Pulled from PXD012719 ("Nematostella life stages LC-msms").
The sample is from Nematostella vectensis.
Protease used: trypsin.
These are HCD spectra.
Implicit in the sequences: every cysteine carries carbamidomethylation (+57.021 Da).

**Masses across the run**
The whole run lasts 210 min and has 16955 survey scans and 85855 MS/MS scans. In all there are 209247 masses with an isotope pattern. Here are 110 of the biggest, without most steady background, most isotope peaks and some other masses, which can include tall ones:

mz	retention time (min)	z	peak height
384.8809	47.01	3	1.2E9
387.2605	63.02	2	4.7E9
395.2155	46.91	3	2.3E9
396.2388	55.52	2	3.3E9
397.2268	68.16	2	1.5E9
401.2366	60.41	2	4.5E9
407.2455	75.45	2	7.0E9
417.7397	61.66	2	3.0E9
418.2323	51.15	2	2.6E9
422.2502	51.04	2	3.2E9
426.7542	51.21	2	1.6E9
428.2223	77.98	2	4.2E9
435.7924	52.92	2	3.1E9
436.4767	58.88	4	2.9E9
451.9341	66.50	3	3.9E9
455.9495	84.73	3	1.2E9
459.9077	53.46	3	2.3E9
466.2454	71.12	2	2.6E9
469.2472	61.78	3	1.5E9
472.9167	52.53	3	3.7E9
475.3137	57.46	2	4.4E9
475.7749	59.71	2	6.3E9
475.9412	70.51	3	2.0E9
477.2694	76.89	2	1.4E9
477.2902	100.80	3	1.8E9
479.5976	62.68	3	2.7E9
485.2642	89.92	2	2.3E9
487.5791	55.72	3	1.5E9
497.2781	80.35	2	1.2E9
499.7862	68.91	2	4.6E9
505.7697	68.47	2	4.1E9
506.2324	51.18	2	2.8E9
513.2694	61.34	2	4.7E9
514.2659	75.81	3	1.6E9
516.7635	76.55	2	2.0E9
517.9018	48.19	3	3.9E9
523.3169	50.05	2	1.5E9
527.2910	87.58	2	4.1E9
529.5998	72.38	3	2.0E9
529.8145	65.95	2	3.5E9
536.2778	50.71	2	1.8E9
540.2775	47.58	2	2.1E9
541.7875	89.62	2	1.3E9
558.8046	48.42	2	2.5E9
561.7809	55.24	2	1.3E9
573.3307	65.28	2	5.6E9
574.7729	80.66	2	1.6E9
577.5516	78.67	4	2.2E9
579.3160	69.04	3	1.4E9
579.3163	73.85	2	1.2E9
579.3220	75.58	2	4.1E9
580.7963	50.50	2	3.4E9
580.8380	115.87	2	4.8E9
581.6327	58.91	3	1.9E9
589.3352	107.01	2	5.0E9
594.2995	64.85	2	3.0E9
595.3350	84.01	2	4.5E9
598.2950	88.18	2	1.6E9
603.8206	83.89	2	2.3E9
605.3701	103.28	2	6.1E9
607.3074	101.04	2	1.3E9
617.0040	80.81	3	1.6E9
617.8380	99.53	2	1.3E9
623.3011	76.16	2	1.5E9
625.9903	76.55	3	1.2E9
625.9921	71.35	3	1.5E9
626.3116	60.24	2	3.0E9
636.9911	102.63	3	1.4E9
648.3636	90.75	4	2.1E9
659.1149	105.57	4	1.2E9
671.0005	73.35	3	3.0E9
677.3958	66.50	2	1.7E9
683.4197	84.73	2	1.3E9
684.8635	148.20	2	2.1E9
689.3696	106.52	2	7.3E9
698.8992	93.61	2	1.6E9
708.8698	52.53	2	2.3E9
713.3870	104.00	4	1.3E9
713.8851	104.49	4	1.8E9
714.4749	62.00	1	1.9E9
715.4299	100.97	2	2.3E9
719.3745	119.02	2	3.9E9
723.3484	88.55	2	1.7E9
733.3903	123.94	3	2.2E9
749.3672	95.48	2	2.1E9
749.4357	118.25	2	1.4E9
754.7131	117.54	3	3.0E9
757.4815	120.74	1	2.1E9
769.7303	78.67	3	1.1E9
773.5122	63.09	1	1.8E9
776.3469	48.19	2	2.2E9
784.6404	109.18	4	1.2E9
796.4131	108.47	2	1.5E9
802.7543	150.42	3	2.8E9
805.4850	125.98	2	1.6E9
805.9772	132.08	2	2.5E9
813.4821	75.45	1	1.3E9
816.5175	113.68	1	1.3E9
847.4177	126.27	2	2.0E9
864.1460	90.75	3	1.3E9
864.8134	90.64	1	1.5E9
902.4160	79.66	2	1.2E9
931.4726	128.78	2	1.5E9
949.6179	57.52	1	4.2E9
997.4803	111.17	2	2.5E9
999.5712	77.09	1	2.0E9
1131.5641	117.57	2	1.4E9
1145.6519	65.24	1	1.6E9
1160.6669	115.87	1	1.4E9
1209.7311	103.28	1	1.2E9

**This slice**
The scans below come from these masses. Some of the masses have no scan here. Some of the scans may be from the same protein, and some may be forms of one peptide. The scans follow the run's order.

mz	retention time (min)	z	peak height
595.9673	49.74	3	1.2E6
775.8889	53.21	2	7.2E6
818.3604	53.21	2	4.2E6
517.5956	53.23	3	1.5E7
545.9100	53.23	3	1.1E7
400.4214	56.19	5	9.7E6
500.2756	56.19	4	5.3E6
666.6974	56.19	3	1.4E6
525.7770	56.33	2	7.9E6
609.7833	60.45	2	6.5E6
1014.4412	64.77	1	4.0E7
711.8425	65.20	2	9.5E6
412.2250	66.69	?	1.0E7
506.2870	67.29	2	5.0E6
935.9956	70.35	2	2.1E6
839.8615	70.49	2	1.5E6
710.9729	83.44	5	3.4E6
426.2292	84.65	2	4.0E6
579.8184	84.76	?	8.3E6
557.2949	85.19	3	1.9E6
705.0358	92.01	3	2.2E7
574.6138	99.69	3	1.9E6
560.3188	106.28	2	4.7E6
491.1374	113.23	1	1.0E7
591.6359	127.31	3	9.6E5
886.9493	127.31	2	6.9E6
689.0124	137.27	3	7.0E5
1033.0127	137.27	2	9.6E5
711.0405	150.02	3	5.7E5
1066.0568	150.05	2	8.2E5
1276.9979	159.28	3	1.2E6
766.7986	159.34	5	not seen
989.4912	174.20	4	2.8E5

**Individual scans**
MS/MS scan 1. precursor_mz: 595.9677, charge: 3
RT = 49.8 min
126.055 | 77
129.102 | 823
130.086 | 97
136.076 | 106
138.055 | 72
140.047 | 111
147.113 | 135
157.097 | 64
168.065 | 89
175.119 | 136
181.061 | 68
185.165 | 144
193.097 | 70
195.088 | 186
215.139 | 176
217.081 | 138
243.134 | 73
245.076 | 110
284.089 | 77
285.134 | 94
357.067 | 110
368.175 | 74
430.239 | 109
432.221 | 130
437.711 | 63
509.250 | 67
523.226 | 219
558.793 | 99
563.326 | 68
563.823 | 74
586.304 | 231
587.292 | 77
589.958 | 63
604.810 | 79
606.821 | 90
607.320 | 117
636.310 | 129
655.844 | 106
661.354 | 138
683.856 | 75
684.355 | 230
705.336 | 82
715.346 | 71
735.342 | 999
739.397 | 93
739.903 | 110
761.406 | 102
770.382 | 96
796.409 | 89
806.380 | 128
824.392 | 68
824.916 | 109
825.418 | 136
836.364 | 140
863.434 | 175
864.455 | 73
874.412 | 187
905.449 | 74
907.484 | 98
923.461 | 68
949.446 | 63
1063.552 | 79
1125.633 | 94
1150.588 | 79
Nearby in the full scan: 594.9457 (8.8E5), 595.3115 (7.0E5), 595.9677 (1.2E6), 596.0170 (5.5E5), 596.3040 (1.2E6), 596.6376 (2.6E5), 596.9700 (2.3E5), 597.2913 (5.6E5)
Rank 1: HGAGAEISTVKPENYGR (almost certain)
From: 1-phosphatidylinositol-5-phosphate 4-kinase (NEMVEDRAFT_v1g237340, A7SKP4)
Peak labels:
735.342 y6
523.226 b6
195.088 b2
863.434 y7
175.119 y1
825.418 y16++ M+1
432.221 y7++
636.310 b7
824.916 y16++
136.076 imm. Y
796.409 y15++
705.336 b8-H2O
1150.588 y10
1063.552 y9
905.449 b10-H2O
368.175 y6++
923.461 b10
824.392 b9
509.250 y4
589.958 precursor-H2O+++

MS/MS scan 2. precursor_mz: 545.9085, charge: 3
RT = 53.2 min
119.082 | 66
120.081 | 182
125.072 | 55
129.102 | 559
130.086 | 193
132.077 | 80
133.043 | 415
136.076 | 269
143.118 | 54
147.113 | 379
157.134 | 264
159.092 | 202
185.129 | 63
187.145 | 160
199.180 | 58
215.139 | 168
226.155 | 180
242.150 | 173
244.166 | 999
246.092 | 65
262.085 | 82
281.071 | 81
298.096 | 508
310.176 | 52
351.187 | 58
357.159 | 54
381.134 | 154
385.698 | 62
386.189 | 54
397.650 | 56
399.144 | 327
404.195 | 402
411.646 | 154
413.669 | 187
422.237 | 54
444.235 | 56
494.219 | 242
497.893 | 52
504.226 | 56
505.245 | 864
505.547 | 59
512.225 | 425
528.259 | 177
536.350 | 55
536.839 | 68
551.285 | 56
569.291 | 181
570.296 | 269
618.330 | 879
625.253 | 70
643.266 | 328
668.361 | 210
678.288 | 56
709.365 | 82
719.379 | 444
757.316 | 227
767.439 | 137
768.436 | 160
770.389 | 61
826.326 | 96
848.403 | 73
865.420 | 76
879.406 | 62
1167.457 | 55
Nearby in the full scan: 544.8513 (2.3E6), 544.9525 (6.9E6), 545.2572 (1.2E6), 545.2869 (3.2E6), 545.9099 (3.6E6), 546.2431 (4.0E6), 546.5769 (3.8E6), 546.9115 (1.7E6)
Rank 1: CHTIMNCTLTCPK (almost certain)
From: Succinate dehydrogenase [ubiquinone] iron-sulfur subunit, mitochondrial (NEMVEDRAFT_v1g181975, A7RU24)
Peak labels:
244.166 y2
618.330 y5
505.245 y4
129.102 y1-H2O
298.096 b2
719.379 y6
512.225 b4
133.043 a1
404.195 y3
147.113 y1
643.266 b5
399.144 b3
494.219 b4-H2O
757.316 b6
130.086 y1-NH3
226.155 y2-H2O
215.139 internal-TI
187.145 internal-TI-CO
381.134 b3-H2O
262.085 internal-CT
625.253 b5-H2O
246.092 internal-MN
879.406 y7
351.187 y6-H2O++

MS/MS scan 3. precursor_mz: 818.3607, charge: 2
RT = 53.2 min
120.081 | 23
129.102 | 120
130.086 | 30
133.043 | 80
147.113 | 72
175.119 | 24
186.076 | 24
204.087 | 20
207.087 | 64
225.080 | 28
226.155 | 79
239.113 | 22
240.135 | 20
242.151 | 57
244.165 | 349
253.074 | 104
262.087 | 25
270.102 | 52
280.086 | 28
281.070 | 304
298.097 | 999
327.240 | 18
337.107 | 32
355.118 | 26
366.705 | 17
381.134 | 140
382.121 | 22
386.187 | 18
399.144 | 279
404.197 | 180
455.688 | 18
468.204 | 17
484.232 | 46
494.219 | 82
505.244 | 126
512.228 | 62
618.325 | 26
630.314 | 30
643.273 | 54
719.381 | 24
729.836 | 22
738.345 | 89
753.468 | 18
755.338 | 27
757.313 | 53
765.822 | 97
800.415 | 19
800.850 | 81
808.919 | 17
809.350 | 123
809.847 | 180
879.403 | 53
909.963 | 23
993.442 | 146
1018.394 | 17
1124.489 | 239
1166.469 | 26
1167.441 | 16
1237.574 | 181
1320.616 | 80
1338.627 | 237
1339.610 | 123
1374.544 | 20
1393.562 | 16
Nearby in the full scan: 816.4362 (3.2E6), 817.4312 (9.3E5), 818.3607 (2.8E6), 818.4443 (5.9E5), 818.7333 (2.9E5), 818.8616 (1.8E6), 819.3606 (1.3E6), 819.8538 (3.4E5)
Same neutral mass as scan 2, at another charge and at about the same time. Shared peaks include scan 2's b6, y1, y2, y3, y4, y5, y6 and y7.
Rank 1: CHTIMNCTLTCPK (almost certain)
From: Succinate dehydrogenase [ubiquinone] iron-sulfur subunit, mitochondrial (NEMVEDRAFT_v1g181975, A7RU24)
Peak labels:
298.097 b2
244.165 y2
399.144 b3
1124.489 y9
1338.627 y11
1237.574 y10
809.847 precursor-NH3++
404.197 y3
993.442 y8
381.134 b3-H2O
505.244 y4
809.350 precursor-H2O++
129.102 y1-H2O
738.345 y12++
494.219 b4-H2O
133.043 a1
1320.616 y11-H2O
226.155 y2-H2O
147.113 y1
512.228 b4
643.273 b5
879.403 y7
757.313 b6
270.102 a2
484.232 a4
130.086 y1-NH3
280.086 b2-H2O
618.325 y5
262.087 internal-CT
719.381 y6
729.836 y12-NH3++
239.113 internal-HT
1374.544 b11-H2O
386.187 y3-H2O
1018.394 b8

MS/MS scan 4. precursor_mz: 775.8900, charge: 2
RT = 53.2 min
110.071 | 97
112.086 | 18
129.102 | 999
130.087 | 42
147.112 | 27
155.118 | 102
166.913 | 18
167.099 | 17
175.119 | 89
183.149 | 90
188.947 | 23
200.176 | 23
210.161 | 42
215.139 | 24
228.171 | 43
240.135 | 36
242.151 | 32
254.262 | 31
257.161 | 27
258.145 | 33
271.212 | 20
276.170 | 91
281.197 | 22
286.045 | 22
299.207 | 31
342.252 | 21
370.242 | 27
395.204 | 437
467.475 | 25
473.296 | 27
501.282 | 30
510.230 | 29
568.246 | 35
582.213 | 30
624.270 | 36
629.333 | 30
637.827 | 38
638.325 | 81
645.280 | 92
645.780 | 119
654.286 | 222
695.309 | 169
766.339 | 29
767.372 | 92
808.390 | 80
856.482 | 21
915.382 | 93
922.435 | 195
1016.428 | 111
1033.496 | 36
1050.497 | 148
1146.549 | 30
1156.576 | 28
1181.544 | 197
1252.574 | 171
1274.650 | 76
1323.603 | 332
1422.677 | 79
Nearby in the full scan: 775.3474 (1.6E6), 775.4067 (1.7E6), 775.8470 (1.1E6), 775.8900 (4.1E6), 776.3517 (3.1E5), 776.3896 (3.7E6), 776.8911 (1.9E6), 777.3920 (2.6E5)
Rank 1: KVAAMQNLANDGYR (almost certain)
From: HIT domain-containing protein (NEMVEDRAFT_v1g231092, A7SX81)
Peak labels:
395.204 y3
1323.603 y12
1181.544 y10
922.435 y8
1252.574 y11
695.309 y6
1050.497 y9
767.372 precursor-NH3++
175.119 y1
808.390 y7
1422.677 y13
228.171 b2
210.161 b2-H2O
624.270 y5
242.151 internal-VAA
299.207 b3
501.282 b5
629.333 b6
510.230 y4
1156.576 b11
370.242 b4
200.176 a2
281.197 b3-H2O
856.482 b8
271.212 a3
112.086 imm. R-NH3

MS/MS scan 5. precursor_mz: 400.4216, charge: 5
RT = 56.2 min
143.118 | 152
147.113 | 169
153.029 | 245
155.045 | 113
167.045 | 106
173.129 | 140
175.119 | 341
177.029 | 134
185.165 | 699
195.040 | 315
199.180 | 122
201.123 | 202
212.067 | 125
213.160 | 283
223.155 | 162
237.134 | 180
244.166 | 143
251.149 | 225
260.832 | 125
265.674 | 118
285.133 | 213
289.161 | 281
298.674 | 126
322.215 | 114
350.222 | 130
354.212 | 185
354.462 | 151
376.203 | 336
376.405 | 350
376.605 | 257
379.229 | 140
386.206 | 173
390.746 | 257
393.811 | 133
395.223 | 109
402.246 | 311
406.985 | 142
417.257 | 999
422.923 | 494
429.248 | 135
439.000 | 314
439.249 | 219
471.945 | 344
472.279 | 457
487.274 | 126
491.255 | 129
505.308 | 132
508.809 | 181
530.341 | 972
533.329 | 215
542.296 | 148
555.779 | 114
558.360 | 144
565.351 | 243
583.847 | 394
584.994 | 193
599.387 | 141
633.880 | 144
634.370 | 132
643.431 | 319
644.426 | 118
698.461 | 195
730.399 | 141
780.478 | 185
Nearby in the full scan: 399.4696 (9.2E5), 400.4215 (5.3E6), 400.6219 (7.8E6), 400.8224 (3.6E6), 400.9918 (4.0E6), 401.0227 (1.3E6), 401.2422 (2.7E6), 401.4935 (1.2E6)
Rank 1: NGGQEVFHLHVHILGGRK (almost certain)
From: HIT domain-containing protein (NEMVEDRAFT_v1g231092, A7SX81)
Peak labels:
417.257 y4
530.341 y5
422.923 y11+++
472.279 y12+++ M+1
471.945 y12+++
643.431 y6
390.746 y7++
565.351 y10++
780.478 y7
508.809 y9++
147.113 y1
633.880 y11++
350.222 internal-LHV
212.067 b3-NH3
260.832 y7+++
265.674 y5++
322.215 y6++
155.045 b2-NH3

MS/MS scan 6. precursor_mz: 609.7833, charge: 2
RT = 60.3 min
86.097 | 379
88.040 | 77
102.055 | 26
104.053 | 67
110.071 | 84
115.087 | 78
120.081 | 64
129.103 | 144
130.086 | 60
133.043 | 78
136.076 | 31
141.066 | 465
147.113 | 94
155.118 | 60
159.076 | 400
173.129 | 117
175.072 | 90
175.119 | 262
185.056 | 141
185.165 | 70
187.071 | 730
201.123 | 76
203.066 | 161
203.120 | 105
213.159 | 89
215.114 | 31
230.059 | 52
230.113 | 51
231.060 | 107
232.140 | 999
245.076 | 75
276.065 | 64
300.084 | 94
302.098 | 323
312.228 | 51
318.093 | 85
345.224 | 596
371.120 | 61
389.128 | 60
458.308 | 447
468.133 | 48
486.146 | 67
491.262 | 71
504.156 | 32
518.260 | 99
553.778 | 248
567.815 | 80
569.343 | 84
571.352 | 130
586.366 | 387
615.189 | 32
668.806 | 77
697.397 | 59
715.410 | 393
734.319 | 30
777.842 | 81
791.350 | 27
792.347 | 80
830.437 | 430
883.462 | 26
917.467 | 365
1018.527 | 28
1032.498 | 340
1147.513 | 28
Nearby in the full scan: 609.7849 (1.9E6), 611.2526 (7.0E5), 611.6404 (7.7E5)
Rank 1: ADDSDEQLLGR (almost certain)
From: HIT domain-containing protein (NEMVEDRAFT_v1g231092, A7SX81)
Peak labels:
232.140 y2
187.071 b2
345.224 y3
458.308 y4
830.437 y7
159.076 a2
715.410 y6
586.366 y5
86.097 imm. L/I
917.467 y8
1032.498 y9
302.098 b3
175.119 y1
203.066 internal-DS
185.056 internal-DS-H2O
231.060 internal-DD
300.084 internal-DDS-H2O
175.072 internal-DS-CO
318.093 internal-DDS
569.343 y5-NH3
88.040 imm. D
245.076 internal-DE
486.146 b5-H2O
371.120 b4-H2O
389.128 b4
697.397 y6-H2O
504.156 b5
615.189 b6-H2O
215.114 y2-NH3
1147.513 y10
102.055 imm. E

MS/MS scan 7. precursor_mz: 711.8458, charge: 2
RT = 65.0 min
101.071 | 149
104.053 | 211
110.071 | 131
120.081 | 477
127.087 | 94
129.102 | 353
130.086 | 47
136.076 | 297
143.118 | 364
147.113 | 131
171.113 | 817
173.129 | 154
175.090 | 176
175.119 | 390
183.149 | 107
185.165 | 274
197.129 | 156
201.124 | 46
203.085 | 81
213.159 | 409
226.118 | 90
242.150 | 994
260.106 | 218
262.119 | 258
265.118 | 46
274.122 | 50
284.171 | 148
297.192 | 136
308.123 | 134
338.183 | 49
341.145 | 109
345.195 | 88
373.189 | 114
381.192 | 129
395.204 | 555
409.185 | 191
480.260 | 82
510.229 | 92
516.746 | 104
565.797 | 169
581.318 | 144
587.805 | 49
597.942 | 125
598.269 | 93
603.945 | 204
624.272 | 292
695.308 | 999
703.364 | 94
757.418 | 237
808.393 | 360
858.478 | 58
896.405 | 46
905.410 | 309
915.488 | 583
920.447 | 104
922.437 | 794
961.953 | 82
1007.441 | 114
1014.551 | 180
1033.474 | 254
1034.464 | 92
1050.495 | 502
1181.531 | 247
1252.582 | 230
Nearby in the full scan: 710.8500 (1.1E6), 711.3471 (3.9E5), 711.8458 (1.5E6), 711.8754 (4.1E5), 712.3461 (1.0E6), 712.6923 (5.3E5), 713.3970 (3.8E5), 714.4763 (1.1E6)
Against scan 4, the neutral mass is about 128.09 Da lighter. Shared peaks include that scan's y4, y5, y6, y7, y8, y9, y10 and y11. Moved by the same mass: scan 4's b3 to 171.113 (b2 here), b4 to 242.150 (b3 here), b5 to 373.189 (b4 here).
Rank 1: VAAMQNLANDGYR (almost certain)
From: HIT domain-containing protein (NEMVEDRAFT_v1g231092, A7SX81)
Peak labels:
695.308 y6
242.150 b3
171.113 b2
922.437 y8
395.204 y3
1050.495 y9
175.119 y1
143.118 a2
808.393 y7
905.410 y8-NH3
136.076 imm. Y
624.272 y5
1033.474 y9-NH3
1181.531 y10
1252.582 y11
260.106 internal-MQ
104.053 imm. M
175.090 internal-AM-CO
101.071 imm. Q
373.189 b4
516.746 y9-H2O++
598.269 b6-NH3
510.229 y4
345.195 a4
203.085 internal-AM
274.122 internal-AAM
338.183 y2

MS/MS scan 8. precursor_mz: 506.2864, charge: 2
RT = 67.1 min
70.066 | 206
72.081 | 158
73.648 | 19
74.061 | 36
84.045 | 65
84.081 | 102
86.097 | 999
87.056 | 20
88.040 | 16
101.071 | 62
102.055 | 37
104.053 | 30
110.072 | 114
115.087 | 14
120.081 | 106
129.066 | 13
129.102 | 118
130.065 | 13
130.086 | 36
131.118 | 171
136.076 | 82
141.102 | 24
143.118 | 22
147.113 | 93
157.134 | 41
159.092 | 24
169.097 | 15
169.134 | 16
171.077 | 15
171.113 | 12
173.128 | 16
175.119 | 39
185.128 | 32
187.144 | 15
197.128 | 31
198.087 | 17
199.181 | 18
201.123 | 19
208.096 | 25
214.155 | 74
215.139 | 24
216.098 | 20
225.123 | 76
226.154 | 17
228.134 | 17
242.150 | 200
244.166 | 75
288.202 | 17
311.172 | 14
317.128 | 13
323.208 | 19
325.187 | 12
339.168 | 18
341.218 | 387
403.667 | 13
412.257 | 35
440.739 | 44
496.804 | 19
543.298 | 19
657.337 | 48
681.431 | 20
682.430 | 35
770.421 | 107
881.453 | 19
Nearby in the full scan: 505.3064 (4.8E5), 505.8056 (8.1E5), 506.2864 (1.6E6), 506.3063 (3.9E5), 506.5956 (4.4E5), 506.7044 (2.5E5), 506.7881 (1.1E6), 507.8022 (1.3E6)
Rank 1: LQLNMAPPK (almost certain)
From: Trimethyllysine dioxygenase, mitochondrial (NEMVEDRAFT_v1g122521, A7SLB9)
Peak labels:
86.097 imm. L/I
341.218 y3
70.066 imm. P
242.150 b2
129.102 y1-H2O
770.421 y7
84.081 imm. K-NH3
147.113 y1
225.123 b2-NH3
244.166 y2
214.155 a2
84.045 imm. Q-NH3
101.071 imm. Q
657.337 y6
130.086 y1-NH3
412.257 y4
104.053 imm. M
141.102 internal-AP-CO
87.056 imm. N
543.298 y5
881.453 y8-NH3
323.208 y3-H2O
228.134 internal-LN
226.154 y2-H2O
169.097 internal-AP
317.128 internal-NMA

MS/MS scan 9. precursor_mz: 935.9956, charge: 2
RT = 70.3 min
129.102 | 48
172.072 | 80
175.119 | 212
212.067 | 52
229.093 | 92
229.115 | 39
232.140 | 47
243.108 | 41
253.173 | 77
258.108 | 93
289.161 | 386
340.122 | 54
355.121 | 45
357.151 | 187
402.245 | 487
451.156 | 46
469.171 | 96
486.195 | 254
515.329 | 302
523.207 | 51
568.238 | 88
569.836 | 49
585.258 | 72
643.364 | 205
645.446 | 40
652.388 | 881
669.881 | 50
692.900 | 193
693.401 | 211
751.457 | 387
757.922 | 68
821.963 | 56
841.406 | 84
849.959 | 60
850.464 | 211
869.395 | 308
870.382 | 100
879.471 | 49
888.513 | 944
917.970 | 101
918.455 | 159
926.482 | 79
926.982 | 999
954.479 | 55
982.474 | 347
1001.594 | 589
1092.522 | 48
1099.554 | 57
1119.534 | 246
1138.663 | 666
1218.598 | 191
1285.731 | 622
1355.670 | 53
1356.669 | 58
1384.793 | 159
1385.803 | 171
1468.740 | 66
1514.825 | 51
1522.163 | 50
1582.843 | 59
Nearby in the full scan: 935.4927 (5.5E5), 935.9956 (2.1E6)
Rank 1: NGGQEVFHLHVHILGGR as its M+1 isotope (almost certain)
From: HIT domain-containing protein (NEMVEDRAFT_v1g231092, A7SX81)
Peak labels:
926.982 precursor-NH3++
888.513 y8
652.388 y6
1138.663 y10
1285.731 y11
1001.594 y9
402.245 y4
751.457 y7
289.161 y3
982.474 b9
869.395 b8
515.329 y5
486.195 b5
1119.534 b10
175.119 y1
693.401 y12++ M+1
850.464 y15++ M+1
643.364 y11++
692.900 y12++
1218.598 b11
357.151 b4
1385.803 y12 M+1
1384.793 y12
469.171 b5-NH3
258.108 internal-QE
229.093 b3
568.238 b6-NH3
172.072 b2
926.482 precursor-H2O++
585.258 b6
1468.740 b13
849.959 y15++
1356.669 b12 M+1
954.479 a9
340.122 b4-NH3
1355.670 b12
212.067 b3-NH3
569.836 y10++
232.140 y2
243.108 internal-GGQ

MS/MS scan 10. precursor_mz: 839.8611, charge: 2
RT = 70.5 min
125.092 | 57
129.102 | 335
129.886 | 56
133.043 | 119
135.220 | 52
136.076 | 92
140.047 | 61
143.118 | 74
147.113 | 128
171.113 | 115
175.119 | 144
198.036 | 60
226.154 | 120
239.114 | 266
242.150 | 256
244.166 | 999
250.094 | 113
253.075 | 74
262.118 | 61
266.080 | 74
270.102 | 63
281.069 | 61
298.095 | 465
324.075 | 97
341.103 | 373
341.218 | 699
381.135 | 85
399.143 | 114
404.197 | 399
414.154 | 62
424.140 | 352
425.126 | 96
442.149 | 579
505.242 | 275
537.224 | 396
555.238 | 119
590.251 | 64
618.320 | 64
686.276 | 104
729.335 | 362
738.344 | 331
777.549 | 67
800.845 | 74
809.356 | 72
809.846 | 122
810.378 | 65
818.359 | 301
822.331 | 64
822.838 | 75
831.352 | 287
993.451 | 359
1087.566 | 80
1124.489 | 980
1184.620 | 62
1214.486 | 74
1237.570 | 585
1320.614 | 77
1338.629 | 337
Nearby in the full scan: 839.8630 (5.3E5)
Relative to scan 3, the neutral mass is about 43.00 Da heavier. Recurring here: that scan's y3, y4, y5, y8, y9, y10, y11 and y12++. Moved by the same mass: that scan's b2 to 341.103, b3 to 442.149, b4 to 555.238, b5 to 686.276.
Rank 1: [Carbamyl]-CHTIMNCTLTCPK (highly likely)
From: Succinate dehydrogenase [ubiquinone] iron-sulfur subunit, mitochondrial (NEMVEDRAFT_v1g181975, A7RU24)
Peak labels:
244.166 y2
1124.489 y9
1237.570 y10
442.149 b3
404.197 y3
537.224 b4-H2O
341.103 b2
729.335 y12-H2O++
993.451 y8
424.140 b3-H2O
1338.629 y11
129.102 y1-H2O
738.344 y12++
831.352 precursor-NH3++
505.242 y4
239.114 internal-HT
147.113 y1
226.154 y2-H2O
133.043 imm. C(cam)
555.238 b4
686.276 b5
1320.614 y11-H2O
618.320 y5
414.154 a3

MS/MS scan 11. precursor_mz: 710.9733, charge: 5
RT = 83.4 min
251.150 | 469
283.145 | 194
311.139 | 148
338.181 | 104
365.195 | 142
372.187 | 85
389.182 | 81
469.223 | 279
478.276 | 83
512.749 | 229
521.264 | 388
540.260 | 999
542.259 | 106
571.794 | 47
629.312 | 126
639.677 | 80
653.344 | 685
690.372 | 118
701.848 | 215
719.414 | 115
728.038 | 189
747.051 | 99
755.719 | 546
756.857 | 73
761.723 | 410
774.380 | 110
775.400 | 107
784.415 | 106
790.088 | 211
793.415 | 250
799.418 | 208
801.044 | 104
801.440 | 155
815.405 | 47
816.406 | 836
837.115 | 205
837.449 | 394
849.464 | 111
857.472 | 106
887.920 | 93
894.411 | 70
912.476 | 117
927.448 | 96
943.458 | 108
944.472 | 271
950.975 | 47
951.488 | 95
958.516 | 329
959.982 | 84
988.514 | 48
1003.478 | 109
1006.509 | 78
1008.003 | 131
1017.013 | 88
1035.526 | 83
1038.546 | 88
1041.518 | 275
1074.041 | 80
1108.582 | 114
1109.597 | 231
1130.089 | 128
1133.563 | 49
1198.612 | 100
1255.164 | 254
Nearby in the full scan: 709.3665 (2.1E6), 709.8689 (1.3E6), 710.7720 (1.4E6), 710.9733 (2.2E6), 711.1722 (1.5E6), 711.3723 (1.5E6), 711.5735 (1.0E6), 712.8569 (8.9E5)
Rank 1: LHNILQPYHHHIVEQHANTLLPQYLAMYR as its M+1 isotope (almost certain)
From: 1-phosphatidylinositol-5-phosphate 4-kinase (NEMVEDRAFT_v1g237340, A7SKP4)
Peak labels:
540.260 y4
816.406 y6
653.344 y5
251.150 b2
761.723 b19+++
837.449 b21+++ M+1
521.264 y8++
469.223 y3
1041.518 y8
944.472 y7
1255.164 b21++
793.415 b13-NH3++
512.749 y8-NH3++
799.418 b20+++
837.115 b21+++
728.038 b18+++
365.195 b3
719.414 b6
338.181 y2
1198.612 b20++
927.448 y7-NH3
478.276 b4
389.182 internal-QPY
1133.563 b19-NH3++

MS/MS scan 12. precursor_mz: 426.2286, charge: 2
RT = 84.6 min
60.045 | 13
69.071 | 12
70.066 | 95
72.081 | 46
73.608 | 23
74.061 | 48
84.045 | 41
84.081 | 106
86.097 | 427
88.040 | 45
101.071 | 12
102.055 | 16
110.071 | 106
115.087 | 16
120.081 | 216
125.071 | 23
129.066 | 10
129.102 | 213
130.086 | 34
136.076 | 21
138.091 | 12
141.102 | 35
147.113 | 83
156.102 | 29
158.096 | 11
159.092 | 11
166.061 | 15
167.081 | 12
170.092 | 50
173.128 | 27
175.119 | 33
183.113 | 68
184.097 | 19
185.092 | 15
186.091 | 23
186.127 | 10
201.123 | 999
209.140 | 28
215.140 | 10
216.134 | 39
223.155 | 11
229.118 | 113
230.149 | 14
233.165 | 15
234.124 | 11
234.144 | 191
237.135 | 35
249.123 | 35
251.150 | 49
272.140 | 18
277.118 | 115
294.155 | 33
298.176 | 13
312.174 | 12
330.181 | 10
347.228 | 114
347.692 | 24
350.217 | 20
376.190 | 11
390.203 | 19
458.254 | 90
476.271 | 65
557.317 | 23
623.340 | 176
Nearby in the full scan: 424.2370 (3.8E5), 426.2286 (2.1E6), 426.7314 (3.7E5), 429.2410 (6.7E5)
Rank 1: DLFEISK (almost certain)
From: Trimethyllysine dioxygenase, mitochondrial (NEMVEDRAFT_v1g122521, A7SLB9)
Peak labels:
201.123 a2
86.097 imm. L/I
120.081 imm. F
129.102 y1-H2O
234.144 y2
623.340 y5
277.118 internal-FE
347.228 y3
229.118 b2
84.081 imm. K-NH3
147.113 y1
476.271 y4
88.040 a1
84.045 imm. E-H2O
216.134 y2-H2O
249.123 internal-FE-CO
130.086 y1-NH3
390.203 internal-LFE
102.055 imm. E
60.045 imm. S
312.174 y5++
376.190 b3

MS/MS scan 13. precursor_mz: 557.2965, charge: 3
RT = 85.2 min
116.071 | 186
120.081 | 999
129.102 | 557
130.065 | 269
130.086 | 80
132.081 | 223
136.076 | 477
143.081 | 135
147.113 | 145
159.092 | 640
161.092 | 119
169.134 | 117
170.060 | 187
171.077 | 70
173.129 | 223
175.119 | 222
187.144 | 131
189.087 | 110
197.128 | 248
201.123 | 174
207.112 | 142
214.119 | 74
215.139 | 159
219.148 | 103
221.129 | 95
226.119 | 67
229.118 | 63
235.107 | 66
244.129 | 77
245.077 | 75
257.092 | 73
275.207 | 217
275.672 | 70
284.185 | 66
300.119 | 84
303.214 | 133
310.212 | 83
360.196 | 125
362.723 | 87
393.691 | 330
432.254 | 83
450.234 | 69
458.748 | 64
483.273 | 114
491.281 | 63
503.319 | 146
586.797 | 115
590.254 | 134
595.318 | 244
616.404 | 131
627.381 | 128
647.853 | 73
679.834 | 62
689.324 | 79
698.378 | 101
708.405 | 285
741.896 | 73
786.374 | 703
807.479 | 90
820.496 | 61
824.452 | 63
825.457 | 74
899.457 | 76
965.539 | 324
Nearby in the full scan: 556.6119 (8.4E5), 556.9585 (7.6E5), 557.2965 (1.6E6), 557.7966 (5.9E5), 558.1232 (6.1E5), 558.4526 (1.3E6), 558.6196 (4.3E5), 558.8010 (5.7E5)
Rank 1: WSTESIGTVLYEKR as its M+1 isotope (highly likely)
From: Cholesterol side-chain cleavage enzyme, mitochondrial (NEMVEDRAFT_v1g176042, A7T0U6)
Peak labels:
159.092 imm. W
136.076 imm. Y
965.539 y8
708.405 y5
595.318 y4
175.119 y1
303.214 y2
483.273 y8++
698.378 y12++
807.479 y6
432.254 y3
741.896 y13++
647.853 y11++

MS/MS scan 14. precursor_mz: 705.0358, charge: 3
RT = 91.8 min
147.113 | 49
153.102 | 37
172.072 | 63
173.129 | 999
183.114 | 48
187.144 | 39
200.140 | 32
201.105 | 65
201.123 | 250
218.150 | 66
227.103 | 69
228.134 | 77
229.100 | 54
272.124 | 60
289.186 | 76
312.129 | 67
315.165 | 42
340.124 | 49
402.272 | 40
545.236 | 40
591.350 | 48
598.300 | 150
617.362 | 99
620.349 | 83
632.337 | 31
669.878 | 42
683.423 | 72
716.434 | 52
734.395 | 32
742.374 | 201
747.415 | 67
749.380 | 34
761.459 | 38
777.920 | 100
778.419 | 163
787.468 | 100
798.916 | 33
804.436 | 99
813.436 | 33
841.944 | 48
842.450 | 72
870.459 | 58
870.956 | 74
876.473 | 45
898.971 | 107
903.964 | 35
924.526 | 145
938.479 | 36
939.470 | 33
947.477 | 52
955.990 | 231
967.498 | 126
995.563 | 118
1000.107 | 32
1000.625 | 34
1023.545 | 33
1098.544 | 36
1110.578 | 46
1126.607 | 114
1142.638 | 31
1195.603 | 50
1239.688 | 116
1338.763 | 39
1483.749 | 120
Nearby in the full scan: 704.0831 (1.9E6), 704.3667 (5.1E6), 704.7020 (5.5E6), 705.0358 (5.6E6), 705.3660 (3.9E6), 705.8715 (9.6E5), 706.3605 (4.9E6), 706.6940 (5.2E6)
Rank 1: INSTTLPEFSFDAVTTNKK (highly likely)
From: Trimethyllysine dioxygenase, mitochondrial (NEMVEDRAFT_v1g122521, A7SLB9)
Peak labels:
742.374 y13++
1483.749 y13
228.134 b2
147.113 y1
591.350 y5
1110.578 y10
876.473 y8
315.165 b3
761.459 y7
798.916 y14++
1023.545 y9
200.140 a2

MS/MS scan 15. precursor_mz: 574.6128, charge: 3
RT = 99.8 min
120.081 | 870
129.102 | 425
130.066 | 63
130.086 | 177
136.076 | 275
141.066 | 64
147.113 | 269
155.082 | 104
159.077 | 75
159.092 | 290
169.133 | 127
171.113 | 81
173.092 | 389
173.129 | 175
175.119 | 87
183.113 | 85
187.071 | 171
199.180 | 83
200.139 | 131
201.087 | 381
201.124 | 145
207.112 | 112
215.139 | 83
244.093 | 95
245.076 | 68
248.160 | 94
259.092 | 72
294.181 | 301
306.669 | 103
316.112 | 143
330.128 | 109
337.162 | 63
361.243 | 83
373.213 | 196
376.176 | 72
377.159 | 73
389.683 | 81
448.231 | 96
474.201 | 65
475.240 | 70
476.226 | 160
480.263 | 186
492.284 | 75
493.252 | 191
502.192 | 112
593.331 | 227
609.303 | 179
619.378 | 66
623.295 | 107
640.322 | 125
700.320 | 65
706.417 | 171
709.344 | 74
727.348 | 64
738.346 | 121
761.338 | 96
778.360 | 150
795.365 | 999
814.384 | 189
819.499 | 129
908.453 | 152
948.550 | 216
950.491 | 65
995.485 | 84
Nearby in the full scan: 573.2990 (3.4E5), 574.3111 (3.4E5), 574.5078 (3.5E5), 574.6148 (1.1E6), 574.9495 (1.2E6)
Rank 1: QAHGVFSSLGEEWFK (almost certain)
From: Cholesterol side-chain cleavage enzyme, mitochondrial (NEMVEDRAFT_v1g176042, A7T0U6)
Peak labels:
795.365 y6
120.081 imm. F
129.102 y1-H2O
294.181 y2
159.092 imm. W
147.113 y1
493.252 b5
814.384 b8
480.263 y3
609.303 y4
130.086 y1-NH3
173.129 internal-SL-CO
187.071 internal-GE
476.226 b5-NH3
908.453 y7
201.124 internal-SL
316.112 internal-GEE
640.322 b6
738.346 y5
502.192 internal-GEEW
623.295 b6-NH3
183.113 internal-SL-H2O
995.485 y8
171.113 internal-LG
159.077 internal-GE-CO
709.344 b7-H2O
377.159 b4-NH3
376.176 b4-H2O
259.092 internal-EE
475.240 b5-H2O
727.348 b7
337.162 b3
Another precursor seems to contribute: AEELLTMLTK, 2+, precursor 574.81. Ions: b2 201.087, y2 248.160, b3 330.128, y3 361.243, y4 492.284, y5 593.331, y6 706.417, y7 819.499, y8 948.550

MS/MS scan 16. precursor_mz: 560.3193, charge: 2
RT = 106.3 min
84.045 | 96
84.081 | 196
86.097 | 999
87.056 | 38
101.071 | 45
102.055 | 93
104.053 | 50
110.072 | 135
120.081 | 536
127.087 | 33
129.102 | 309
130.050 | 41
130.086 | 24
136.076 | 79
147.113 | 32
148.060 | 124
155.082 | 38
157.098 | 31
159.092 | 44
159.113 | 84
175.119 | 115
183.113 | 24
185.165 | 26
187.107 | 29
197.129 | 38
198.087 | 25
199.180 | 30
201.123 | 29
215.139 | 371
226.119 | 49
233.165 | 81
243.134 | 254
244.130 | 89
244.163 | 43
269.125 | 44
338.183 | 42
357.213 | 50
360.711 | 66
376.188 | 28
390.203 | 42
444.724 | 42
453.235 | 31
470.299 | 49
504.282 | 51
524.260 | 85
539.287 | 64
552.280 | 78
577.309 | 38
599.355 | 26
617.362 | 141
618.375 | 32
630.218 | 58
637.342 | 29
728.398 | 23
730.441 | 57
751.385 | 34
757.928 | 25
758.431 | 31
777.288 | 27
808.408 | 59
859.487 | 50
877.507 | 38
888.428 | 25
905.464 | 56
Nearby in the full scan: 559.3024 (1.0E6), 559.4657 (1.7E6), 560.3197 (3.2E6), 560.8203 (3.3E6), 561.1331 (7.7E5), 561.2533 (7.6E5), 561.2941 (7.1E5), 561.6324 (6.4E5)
Rank 1: LEFIDKIIE (almost certain)
From: 1-phosphatidylinositol-5-phosphate 4-kinase (NEMVEDRAFT_v1g237340, A7SKP4)
Peak labels:
86.097 imm. L/I
120.081 imm. F
215.139 a2
243.134 b2
84.081 imm. K-NH3
617.362 y5
148.060 y1
84.045 imm. E-H2O
102.055 imm. E
244.130 internal-DK
730.441 y6
504.282 internal-FIDK
859.487 b7
357.213 y6-NH3++
470.299 internal-IDKI
390.203 b3
130.050 y1-H2O
877.507 y7
376.188 internal-FID
728.398 b6-H2O

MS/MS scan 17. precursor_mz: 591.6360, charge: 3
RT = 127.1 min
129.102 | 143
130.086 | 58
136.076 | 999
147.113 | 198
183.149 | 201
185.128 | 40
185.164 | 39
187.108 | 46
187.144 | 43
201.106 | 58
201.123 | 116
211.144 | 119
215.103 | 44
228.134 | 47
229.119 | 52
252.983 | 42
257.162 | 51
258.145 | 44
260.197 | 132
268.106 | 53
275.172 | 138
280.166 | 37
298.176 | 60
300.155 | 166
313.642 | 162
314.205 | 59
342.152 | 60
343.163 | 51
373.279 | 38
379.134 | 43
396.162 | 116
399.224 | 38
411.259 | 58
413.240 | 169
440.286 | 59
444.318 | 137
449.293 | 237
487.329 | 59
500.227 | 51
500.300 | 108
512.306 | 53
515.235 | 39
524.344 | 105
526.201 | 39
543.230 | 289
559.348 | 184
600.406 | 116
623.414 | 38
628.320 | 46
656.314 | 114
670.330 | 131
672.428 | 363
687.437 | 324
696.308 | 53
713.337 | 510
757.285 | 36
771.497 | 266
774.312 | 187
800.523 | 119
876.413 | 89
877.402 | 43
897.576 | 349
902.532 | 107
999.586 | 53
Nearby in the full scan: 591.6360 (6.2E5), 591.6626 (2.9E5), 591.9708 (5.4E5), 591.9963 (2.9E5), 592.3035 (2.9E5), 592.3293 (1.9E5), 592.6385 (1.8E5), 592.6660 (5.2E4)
Rank 1: VDLNDCGPMVLDALIK (almost certain)
From: Succinate dehydrogenase [ubiquinone] iron-sulfur subunit, mitochondrial (NEMVEDRAFT_v1g181975, A7RU24)
Peak labels:
672.428 y6
771.497 y7
147.113 y1
774.312 b7
559.348 y5
413.240 internal-LDAL
300.155 internal-LDA
129.102 y1-H2O
444.318 y4
260.197 y2
500.300 y9++
902.532 y8
130.086 y1-NH3
999.586 y9
343.163 internal-DLN
187.108 a2
215.103 b2
187.144 y3++
399.224 internal-VLDA
373.279 y3
757.285 b7-NH3

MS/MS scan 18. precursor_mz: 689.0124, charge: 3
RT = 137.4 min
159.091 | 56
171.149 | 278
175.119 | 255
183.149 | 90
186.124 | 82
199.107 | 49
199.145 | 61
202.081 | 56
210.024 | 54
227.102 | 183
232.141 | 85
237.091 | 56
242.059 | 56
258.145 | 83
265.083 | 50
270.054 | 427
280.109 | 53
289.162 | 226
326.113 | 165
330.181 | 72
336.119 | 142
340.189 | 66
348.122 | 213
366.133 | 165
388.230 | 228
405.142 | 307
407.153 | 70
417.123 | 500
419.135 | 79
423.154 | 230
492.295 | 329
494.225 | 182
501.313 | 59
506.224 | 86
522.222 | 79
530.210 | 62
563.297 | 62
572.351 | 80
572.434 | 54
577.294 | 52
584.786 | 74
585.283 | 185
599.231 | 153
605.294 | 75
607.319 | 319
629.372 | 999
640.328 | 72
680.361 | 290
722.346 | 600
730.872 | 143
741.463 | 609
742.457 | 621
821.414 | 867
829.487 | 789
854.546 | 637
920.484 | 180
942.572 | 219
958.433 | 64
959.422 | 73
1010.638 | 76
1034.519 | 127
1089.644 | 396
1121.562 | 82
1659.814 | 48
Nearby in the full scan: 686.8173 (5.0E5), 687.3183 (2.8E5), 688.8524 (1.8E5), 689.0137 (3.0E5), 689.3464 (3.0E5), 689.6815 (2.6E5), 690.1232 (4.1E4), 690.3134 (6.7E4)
Rank 1: VVDGYAPELSNVVDDFIGR (almost certain)
From: Cholesterol side-chain cleavage enzyme, mitochondrial (NEMVEDRAFT_v1g176042, A7T0U6)
Peak labels:
821.414 y7
722.346 y6
492.295 y4
607.319 y5
171.149 a2
175.119 y1
920.484 y8
730.872 y13++
336.119 internal-DGY
1034.519 y9
232.141 y2
1121.562 y10
605.294 b6
640.328 internal-PELSNV
407.153 internal-DGYA
340.189 internal-PEL
199.145 b2
577.294 a6

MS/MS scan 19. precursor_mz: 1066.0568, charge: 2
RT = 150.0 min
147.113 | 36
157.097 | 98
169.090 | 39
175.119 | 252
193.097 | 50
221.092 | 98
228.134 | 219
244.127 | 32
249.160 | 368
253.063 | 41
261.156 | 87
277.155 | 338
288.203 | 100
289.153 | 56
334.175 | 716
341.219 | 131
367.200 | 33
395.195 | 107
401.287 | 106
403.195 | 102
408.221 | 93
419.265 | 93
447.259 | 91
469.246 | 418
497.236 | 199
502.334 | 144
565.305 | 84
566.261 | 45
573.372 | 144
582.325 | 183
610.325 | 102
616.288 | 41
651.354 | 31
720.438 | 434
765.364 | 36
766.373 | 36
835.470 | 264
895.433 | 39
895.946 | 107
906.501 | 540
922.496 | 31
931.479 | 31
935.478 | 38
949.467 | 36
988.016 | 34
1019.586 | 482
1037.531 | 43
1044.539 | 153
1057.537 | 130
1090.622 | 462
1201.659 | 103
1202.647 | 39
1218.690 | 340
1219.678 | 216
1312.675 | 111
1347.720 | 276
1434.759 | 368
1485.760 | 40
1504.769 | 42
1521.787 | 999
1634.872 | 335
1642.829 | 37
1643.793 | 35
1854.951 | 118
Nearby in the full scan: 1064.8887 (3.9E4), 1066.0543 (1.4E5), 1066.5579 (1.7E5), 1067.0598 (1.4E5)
Rank 1: YLGYLSSEQALADFATLIR (almost certain)
From: Lysosomal Pro-X carboxypeptidase (NEMVEDRAFT_v1g120931, A7SJW1)
Peak labels:
1521.787 y14
334.175 b3
906.501 y8
1019.586 y9
1090.622 y10
720.438 y6
469.246 a4
1434.759 y13
249.160 a2
1218.690 y11
277.155 b2
1634.872 y15
1347.720 y12
835.470 y7
175.119 y1
497.236 b4
582.325 a5
573.372 y5
502.334 y4
1057.537 precursor-NH3++
1854.951 y17
401.287 y3
1201.659 y11-NH3
610.325 b5
288.203 y2
221.092 internal-GY
447.259 internal-LGYL
193.097 internal-GY-CO
1504.769 y14-NH3
766.373 b7-H2O

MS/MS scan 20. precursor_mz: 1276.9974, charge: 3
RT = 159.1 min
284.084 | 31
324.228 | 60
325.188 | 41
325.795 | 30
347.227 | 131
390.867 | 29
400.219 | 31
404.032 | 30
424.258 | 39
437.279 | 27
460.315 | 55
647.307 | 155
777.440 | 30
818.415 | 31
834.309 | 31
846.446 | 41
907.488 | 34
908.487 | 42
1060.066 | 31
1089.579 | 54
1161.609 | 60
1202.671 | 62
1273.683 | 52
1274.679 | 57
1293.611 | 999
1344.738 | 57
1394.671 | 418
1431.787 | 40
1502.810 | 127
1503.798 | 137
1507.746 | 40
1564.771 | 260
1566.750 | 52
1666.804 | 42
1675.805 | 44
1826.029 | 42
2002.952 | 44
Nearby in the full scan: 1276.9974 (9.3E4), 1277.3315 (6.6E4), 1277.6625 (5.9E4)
Rank 1: MKYPNLVTAALAASAPILYFQGLTPCEGFNEIVTK as its M+1 isotope (highly likely)
From: Lysosomal Pro-X carboxypeptidase (NEMVEDRAFT_v1g120931, A7SJW1)
Peak labels:
1293.611 y11
1394.671 y12
1564.771 y14
647.307 y11++
347.227 y3
1502.810 b15
1202.671 b11
324.228 internal-PIL
1344.738 b13
1274.679 b12 M+1
460.315 y4
1089.579 b10
1273.683 b12
1675.805 y15-NH3
2002.952 y17
1826.029 b18
908.487 y8 M+1
325.188 internal-PNL
846.446 b7
1507.746 y13
1431.787 b14
424.258 internal-PNLV
907.488 y8
400.219 internal-QGLT
1060.066 b20-NH3++

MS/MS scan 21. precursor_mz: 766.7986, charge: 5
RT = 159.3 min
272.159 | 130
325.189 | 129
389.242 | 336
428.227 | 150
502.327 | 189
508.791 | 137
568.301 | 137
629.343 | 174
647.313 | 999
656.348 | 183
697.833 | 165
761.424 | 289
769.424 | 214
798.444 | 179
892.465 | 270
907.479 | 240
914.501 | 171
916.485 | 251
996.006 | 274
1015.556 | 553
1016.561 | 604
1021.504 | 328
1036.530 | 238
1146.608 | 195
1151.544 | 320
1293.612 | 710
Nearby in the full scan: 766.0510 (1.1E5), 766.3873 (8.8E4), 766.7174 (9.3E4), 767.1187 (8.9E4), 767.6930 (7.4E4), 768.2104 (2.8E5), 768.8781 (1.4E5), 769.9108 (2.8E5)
Rank 1: MKYPN[Deamidated]LVTAALAASAPILYFQGLTPCEGFNEIVTK as its M+1 isotope (less likely); or MKYPNLVTAALAASAPILYFQGLTPCEGFNEIVTK as its M+2 isotope (less likely); or MKYPNLVTAALAASAPILYFQ[Deamidated]GLTPCEGFNEIVTK as its M+1 isotope (less likely)
Either deamidation, or the instrument picked a heavier isotope.
From: Lysosomal Pro-X carboxypeptidase (NEMVEDRAFT_v1g120931, A7SJW1), if the peptide is right
Peak labels (top candidate):
647.313 y11++
1293.612 y11
907.479 y8
1036.530 y9
697.833 y12++
272.159 internal-VTA

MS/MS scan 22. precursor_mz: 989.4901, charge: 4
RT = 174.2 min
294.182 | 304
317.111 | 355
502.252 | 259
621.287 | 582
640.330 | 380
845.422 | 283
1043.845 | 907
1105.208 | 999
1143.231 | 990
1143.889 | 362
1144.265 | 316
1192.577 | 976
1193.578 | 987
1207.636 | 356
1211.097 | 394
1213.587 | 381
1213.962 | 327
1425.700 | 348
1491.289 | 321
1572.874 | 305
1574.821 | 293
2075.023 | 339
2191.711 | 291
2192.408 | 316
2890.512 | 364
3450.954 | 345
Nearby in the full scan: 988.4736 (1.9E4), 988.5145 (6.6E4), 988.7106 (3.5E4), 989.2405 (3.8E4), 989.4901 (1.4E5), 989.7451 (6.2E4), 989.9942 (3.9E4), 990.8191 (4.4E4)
Rank 1: SNDPLLSVFMWGVSHTIN[Deamidated]ELAHVNVPVMLMPDDFK as its M+1 isotope (less likely); or SNDPLLSVFMWGVSHTINELAHVN[Deamidated]VPVMLMPDDFK as its M+1 isotope (less likely)
From: 1-phosphatidylinositol-5-phosphate 4-kinase (NEMVEDRAFT_v1g237340, A7SKP4), if the peptide is right
Peak labels (top candidate):
1143.231 y30+++
1193.578 y10 M+1
1192.577 y10
621.287 y5
1211.097 y21++
640.330 b6
317.111 b3
1425.700 y25++
294.182 y2

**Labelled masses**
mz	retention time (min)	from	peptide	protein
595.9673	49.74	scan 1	HGAGAEISTVKPENYGR	1-phosphatidylinositol-5-phosphate 4-kinase (A7SKP4)
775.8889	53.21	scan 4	KVAAMQNLANDGYR	HIT domain-containing protein (A7SX81)
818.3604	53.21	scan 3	CHTIMNCTLTCPK	Succinate dehydrogenase [ubiquinone] iron-sulfur subunit, mitochondrial (A7RU24)
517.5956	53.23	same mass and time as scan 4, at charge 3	KVAAMQNLANDGYR	HIT domain-containing protein (A7SX81)
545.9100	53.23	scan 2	CHTIMNCTLTCPK	Succinate dehydrogenase [ubiquinone] iron-sulfur subunit, mitochondrial (A7RU24)
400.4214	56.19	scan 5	NGGQEVFHLHVHILGGRK	HIT domain-containing protein (A7SX81)
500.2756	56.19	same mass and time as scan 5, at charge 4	NGGQEVFHLHVHILGGRK	HIT domain-containing protein (A7SX81)
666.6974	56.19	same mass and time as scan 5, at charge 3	NGGQEVFHLHVHILGGRK	HIT domain-containing protein (A7SX81)
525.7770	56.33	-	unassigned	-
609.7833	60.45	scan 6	ADDSDEQLLGR	HIT domain-containing protein (A7SX81)
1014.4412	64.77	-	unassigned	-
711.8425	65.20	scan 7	VAAMQNLANDGYR	HIT domain-containing protein (A7SX81)
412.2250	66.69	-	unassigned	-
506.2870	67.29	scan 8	LQLNMAPPK	Trimethyllysine dioxygenase, mitochondrial (A7SLB9)
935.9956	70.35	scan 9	NGGQEVFHLHVHILGGR as its M+1 isotope	HIT domain-containing protein (A7SX81)
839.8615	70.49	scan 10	[Carbamyl]-CHTIMNCTLTCPK	Succinate dehydrogenase [ubiquinone] iron-sulfur subunit, mitochondrial (A7RU24)
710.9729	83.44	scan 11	LHNILQPYHHHIVEQHANTLLPQYLAMYR as its M+1 isotope	1-phosphatidylinositol-5-phosphate 4-kinase (A7SKP4)
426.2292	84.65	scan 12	DLFEISK	Trimethyllysine dioxygenase, mitochondrial (A7SLB9)
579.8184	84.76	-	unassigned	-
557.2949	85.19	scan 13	WSTESIGTVLYEKR as its M+1 isotope	Cholesterol side-chain cleavage enzyme, mitochondrial (A7T0U6)
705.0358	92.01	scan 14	INSTTLPEFSFDAVTTNKK	Trimethyllysine dioxygenase, mitochondrial (A7SLB9)
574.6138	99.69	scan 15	QAHGVFSSLGEEWFK	Cholesterol side-chain cleavage enzyme, mitochondrial (A7T0U6)
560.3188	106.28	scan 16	LEFIDKIIE	1-phosphatidylinositol-5-phosphate 4-kinase (A7SKP4)
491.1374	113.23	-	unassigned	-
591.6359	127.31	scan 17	VDLNDCGPMVLDALIK	Succinate dehydrogenase [ubiquinone] iron-sulfur subunit, mitochondrial (A7RU24)
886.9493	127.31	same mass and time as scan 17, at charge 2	VDLNDCGPMVLDALIK	Succinate dehydrogenase [ubiquinone] iron-sulfur subunit, mitochondrial (A7RU24)
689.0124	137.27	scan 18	VVDGYAPELSNVVDDFIGR	Cholesterol side-chain cleavage enzyme, mitochondrial (A7T0U6)
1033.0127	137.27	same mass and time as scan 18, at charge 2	VVDGYAPELSNVVDDFIGR	Cholesterol side-chain cleavage enzyme, mitochondrial (A7T0U6)
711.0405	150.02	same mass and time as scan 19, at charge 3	YLGYLSSEQALADFATLIR	Lysosomal Pro-X carboxypeptidase (A7SJW1)
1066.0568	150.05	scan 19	YLGYLSSEQALADFATLIR	Lysosomal Pro-X carboxypeptidase (A7SJW1)
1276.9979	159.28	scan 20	MKYPNLVTAALAASAPILYFQGLTPCEGFNEIVTK as its M+1 isotope	Lysosomal Pro-X carboxypeptidase (A7SJW1)
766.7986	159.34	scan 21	MKYPN[Deamidated]LVTAALAASAPILYFQGLTPCEGFNEIVTK as its M+1 isotope (only a guess)	Lysosomal Pro-X carboxypeptidase (A7SJW1), if the peptide is right
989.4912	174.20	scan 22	SNDPLLSVFMWGVSHTIN[Deamidated]ELAHVNVPVMLMPDDFK as its M+1 isotope (only a guess)	1-phosphatidylinositol-5-phosphate 4-kinase (A7SKP4), if the peptide is right

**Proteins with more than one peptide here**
- Scans 1, 11 and 16: 3 peptides of 1-phosphatidylinositol-5-phosphate 4-kinase (NEMVEDRAFT_v1g237340, A7SKP4). These scans cover residues 147-175, 390-406 and 409-417 of its 417 residues. Scan 22 may belong here too.
- Scans 2, 3, 10 and 17: 2 peptides of Succinate dehydrogenase [ubiquinone] iron-sulfur subunit, mitochondrial (NEMVEDRAFT_v1g181975, A7RU24). These scans cover residues 65-80 and 245-257 of its 284 residues.
- Scans 4, 5, 6, 7 and 9: 5 peptides of HIT domain-containing protein (NEMVEDRAFT_v1g231092, A7SX81). These scans cover residues 55-65, 72-85 and 93-110 of its 116 residues.
- Scans 8, 12 and 14: 3 peptides of Trimethyllysine dioxygenase, mitochondrial (NEMVEDRAFT_v1g122521, A7SLB9). These scans cover residues 30-38 and 88-113 of its 337 residues.
- Scans 13, 15 and 18: 3 peptides of Cholesterol side-chain cleavage enzyme, mitochondrial (NEMVEDRAFT_v1g176042, A7T0U6). These scans cover residues 63-77, 91-109 and 132-145 of its 445 residues.
- Scans 19 and 20: 2 peptides of Lysosomal Pro-X carboxypeptidase (NEMVEDRAFT_v1g120931, A7SJW1). These scans cover residues 84-102 and 133-167 of its 436 residues. Scan 21 may belong here too.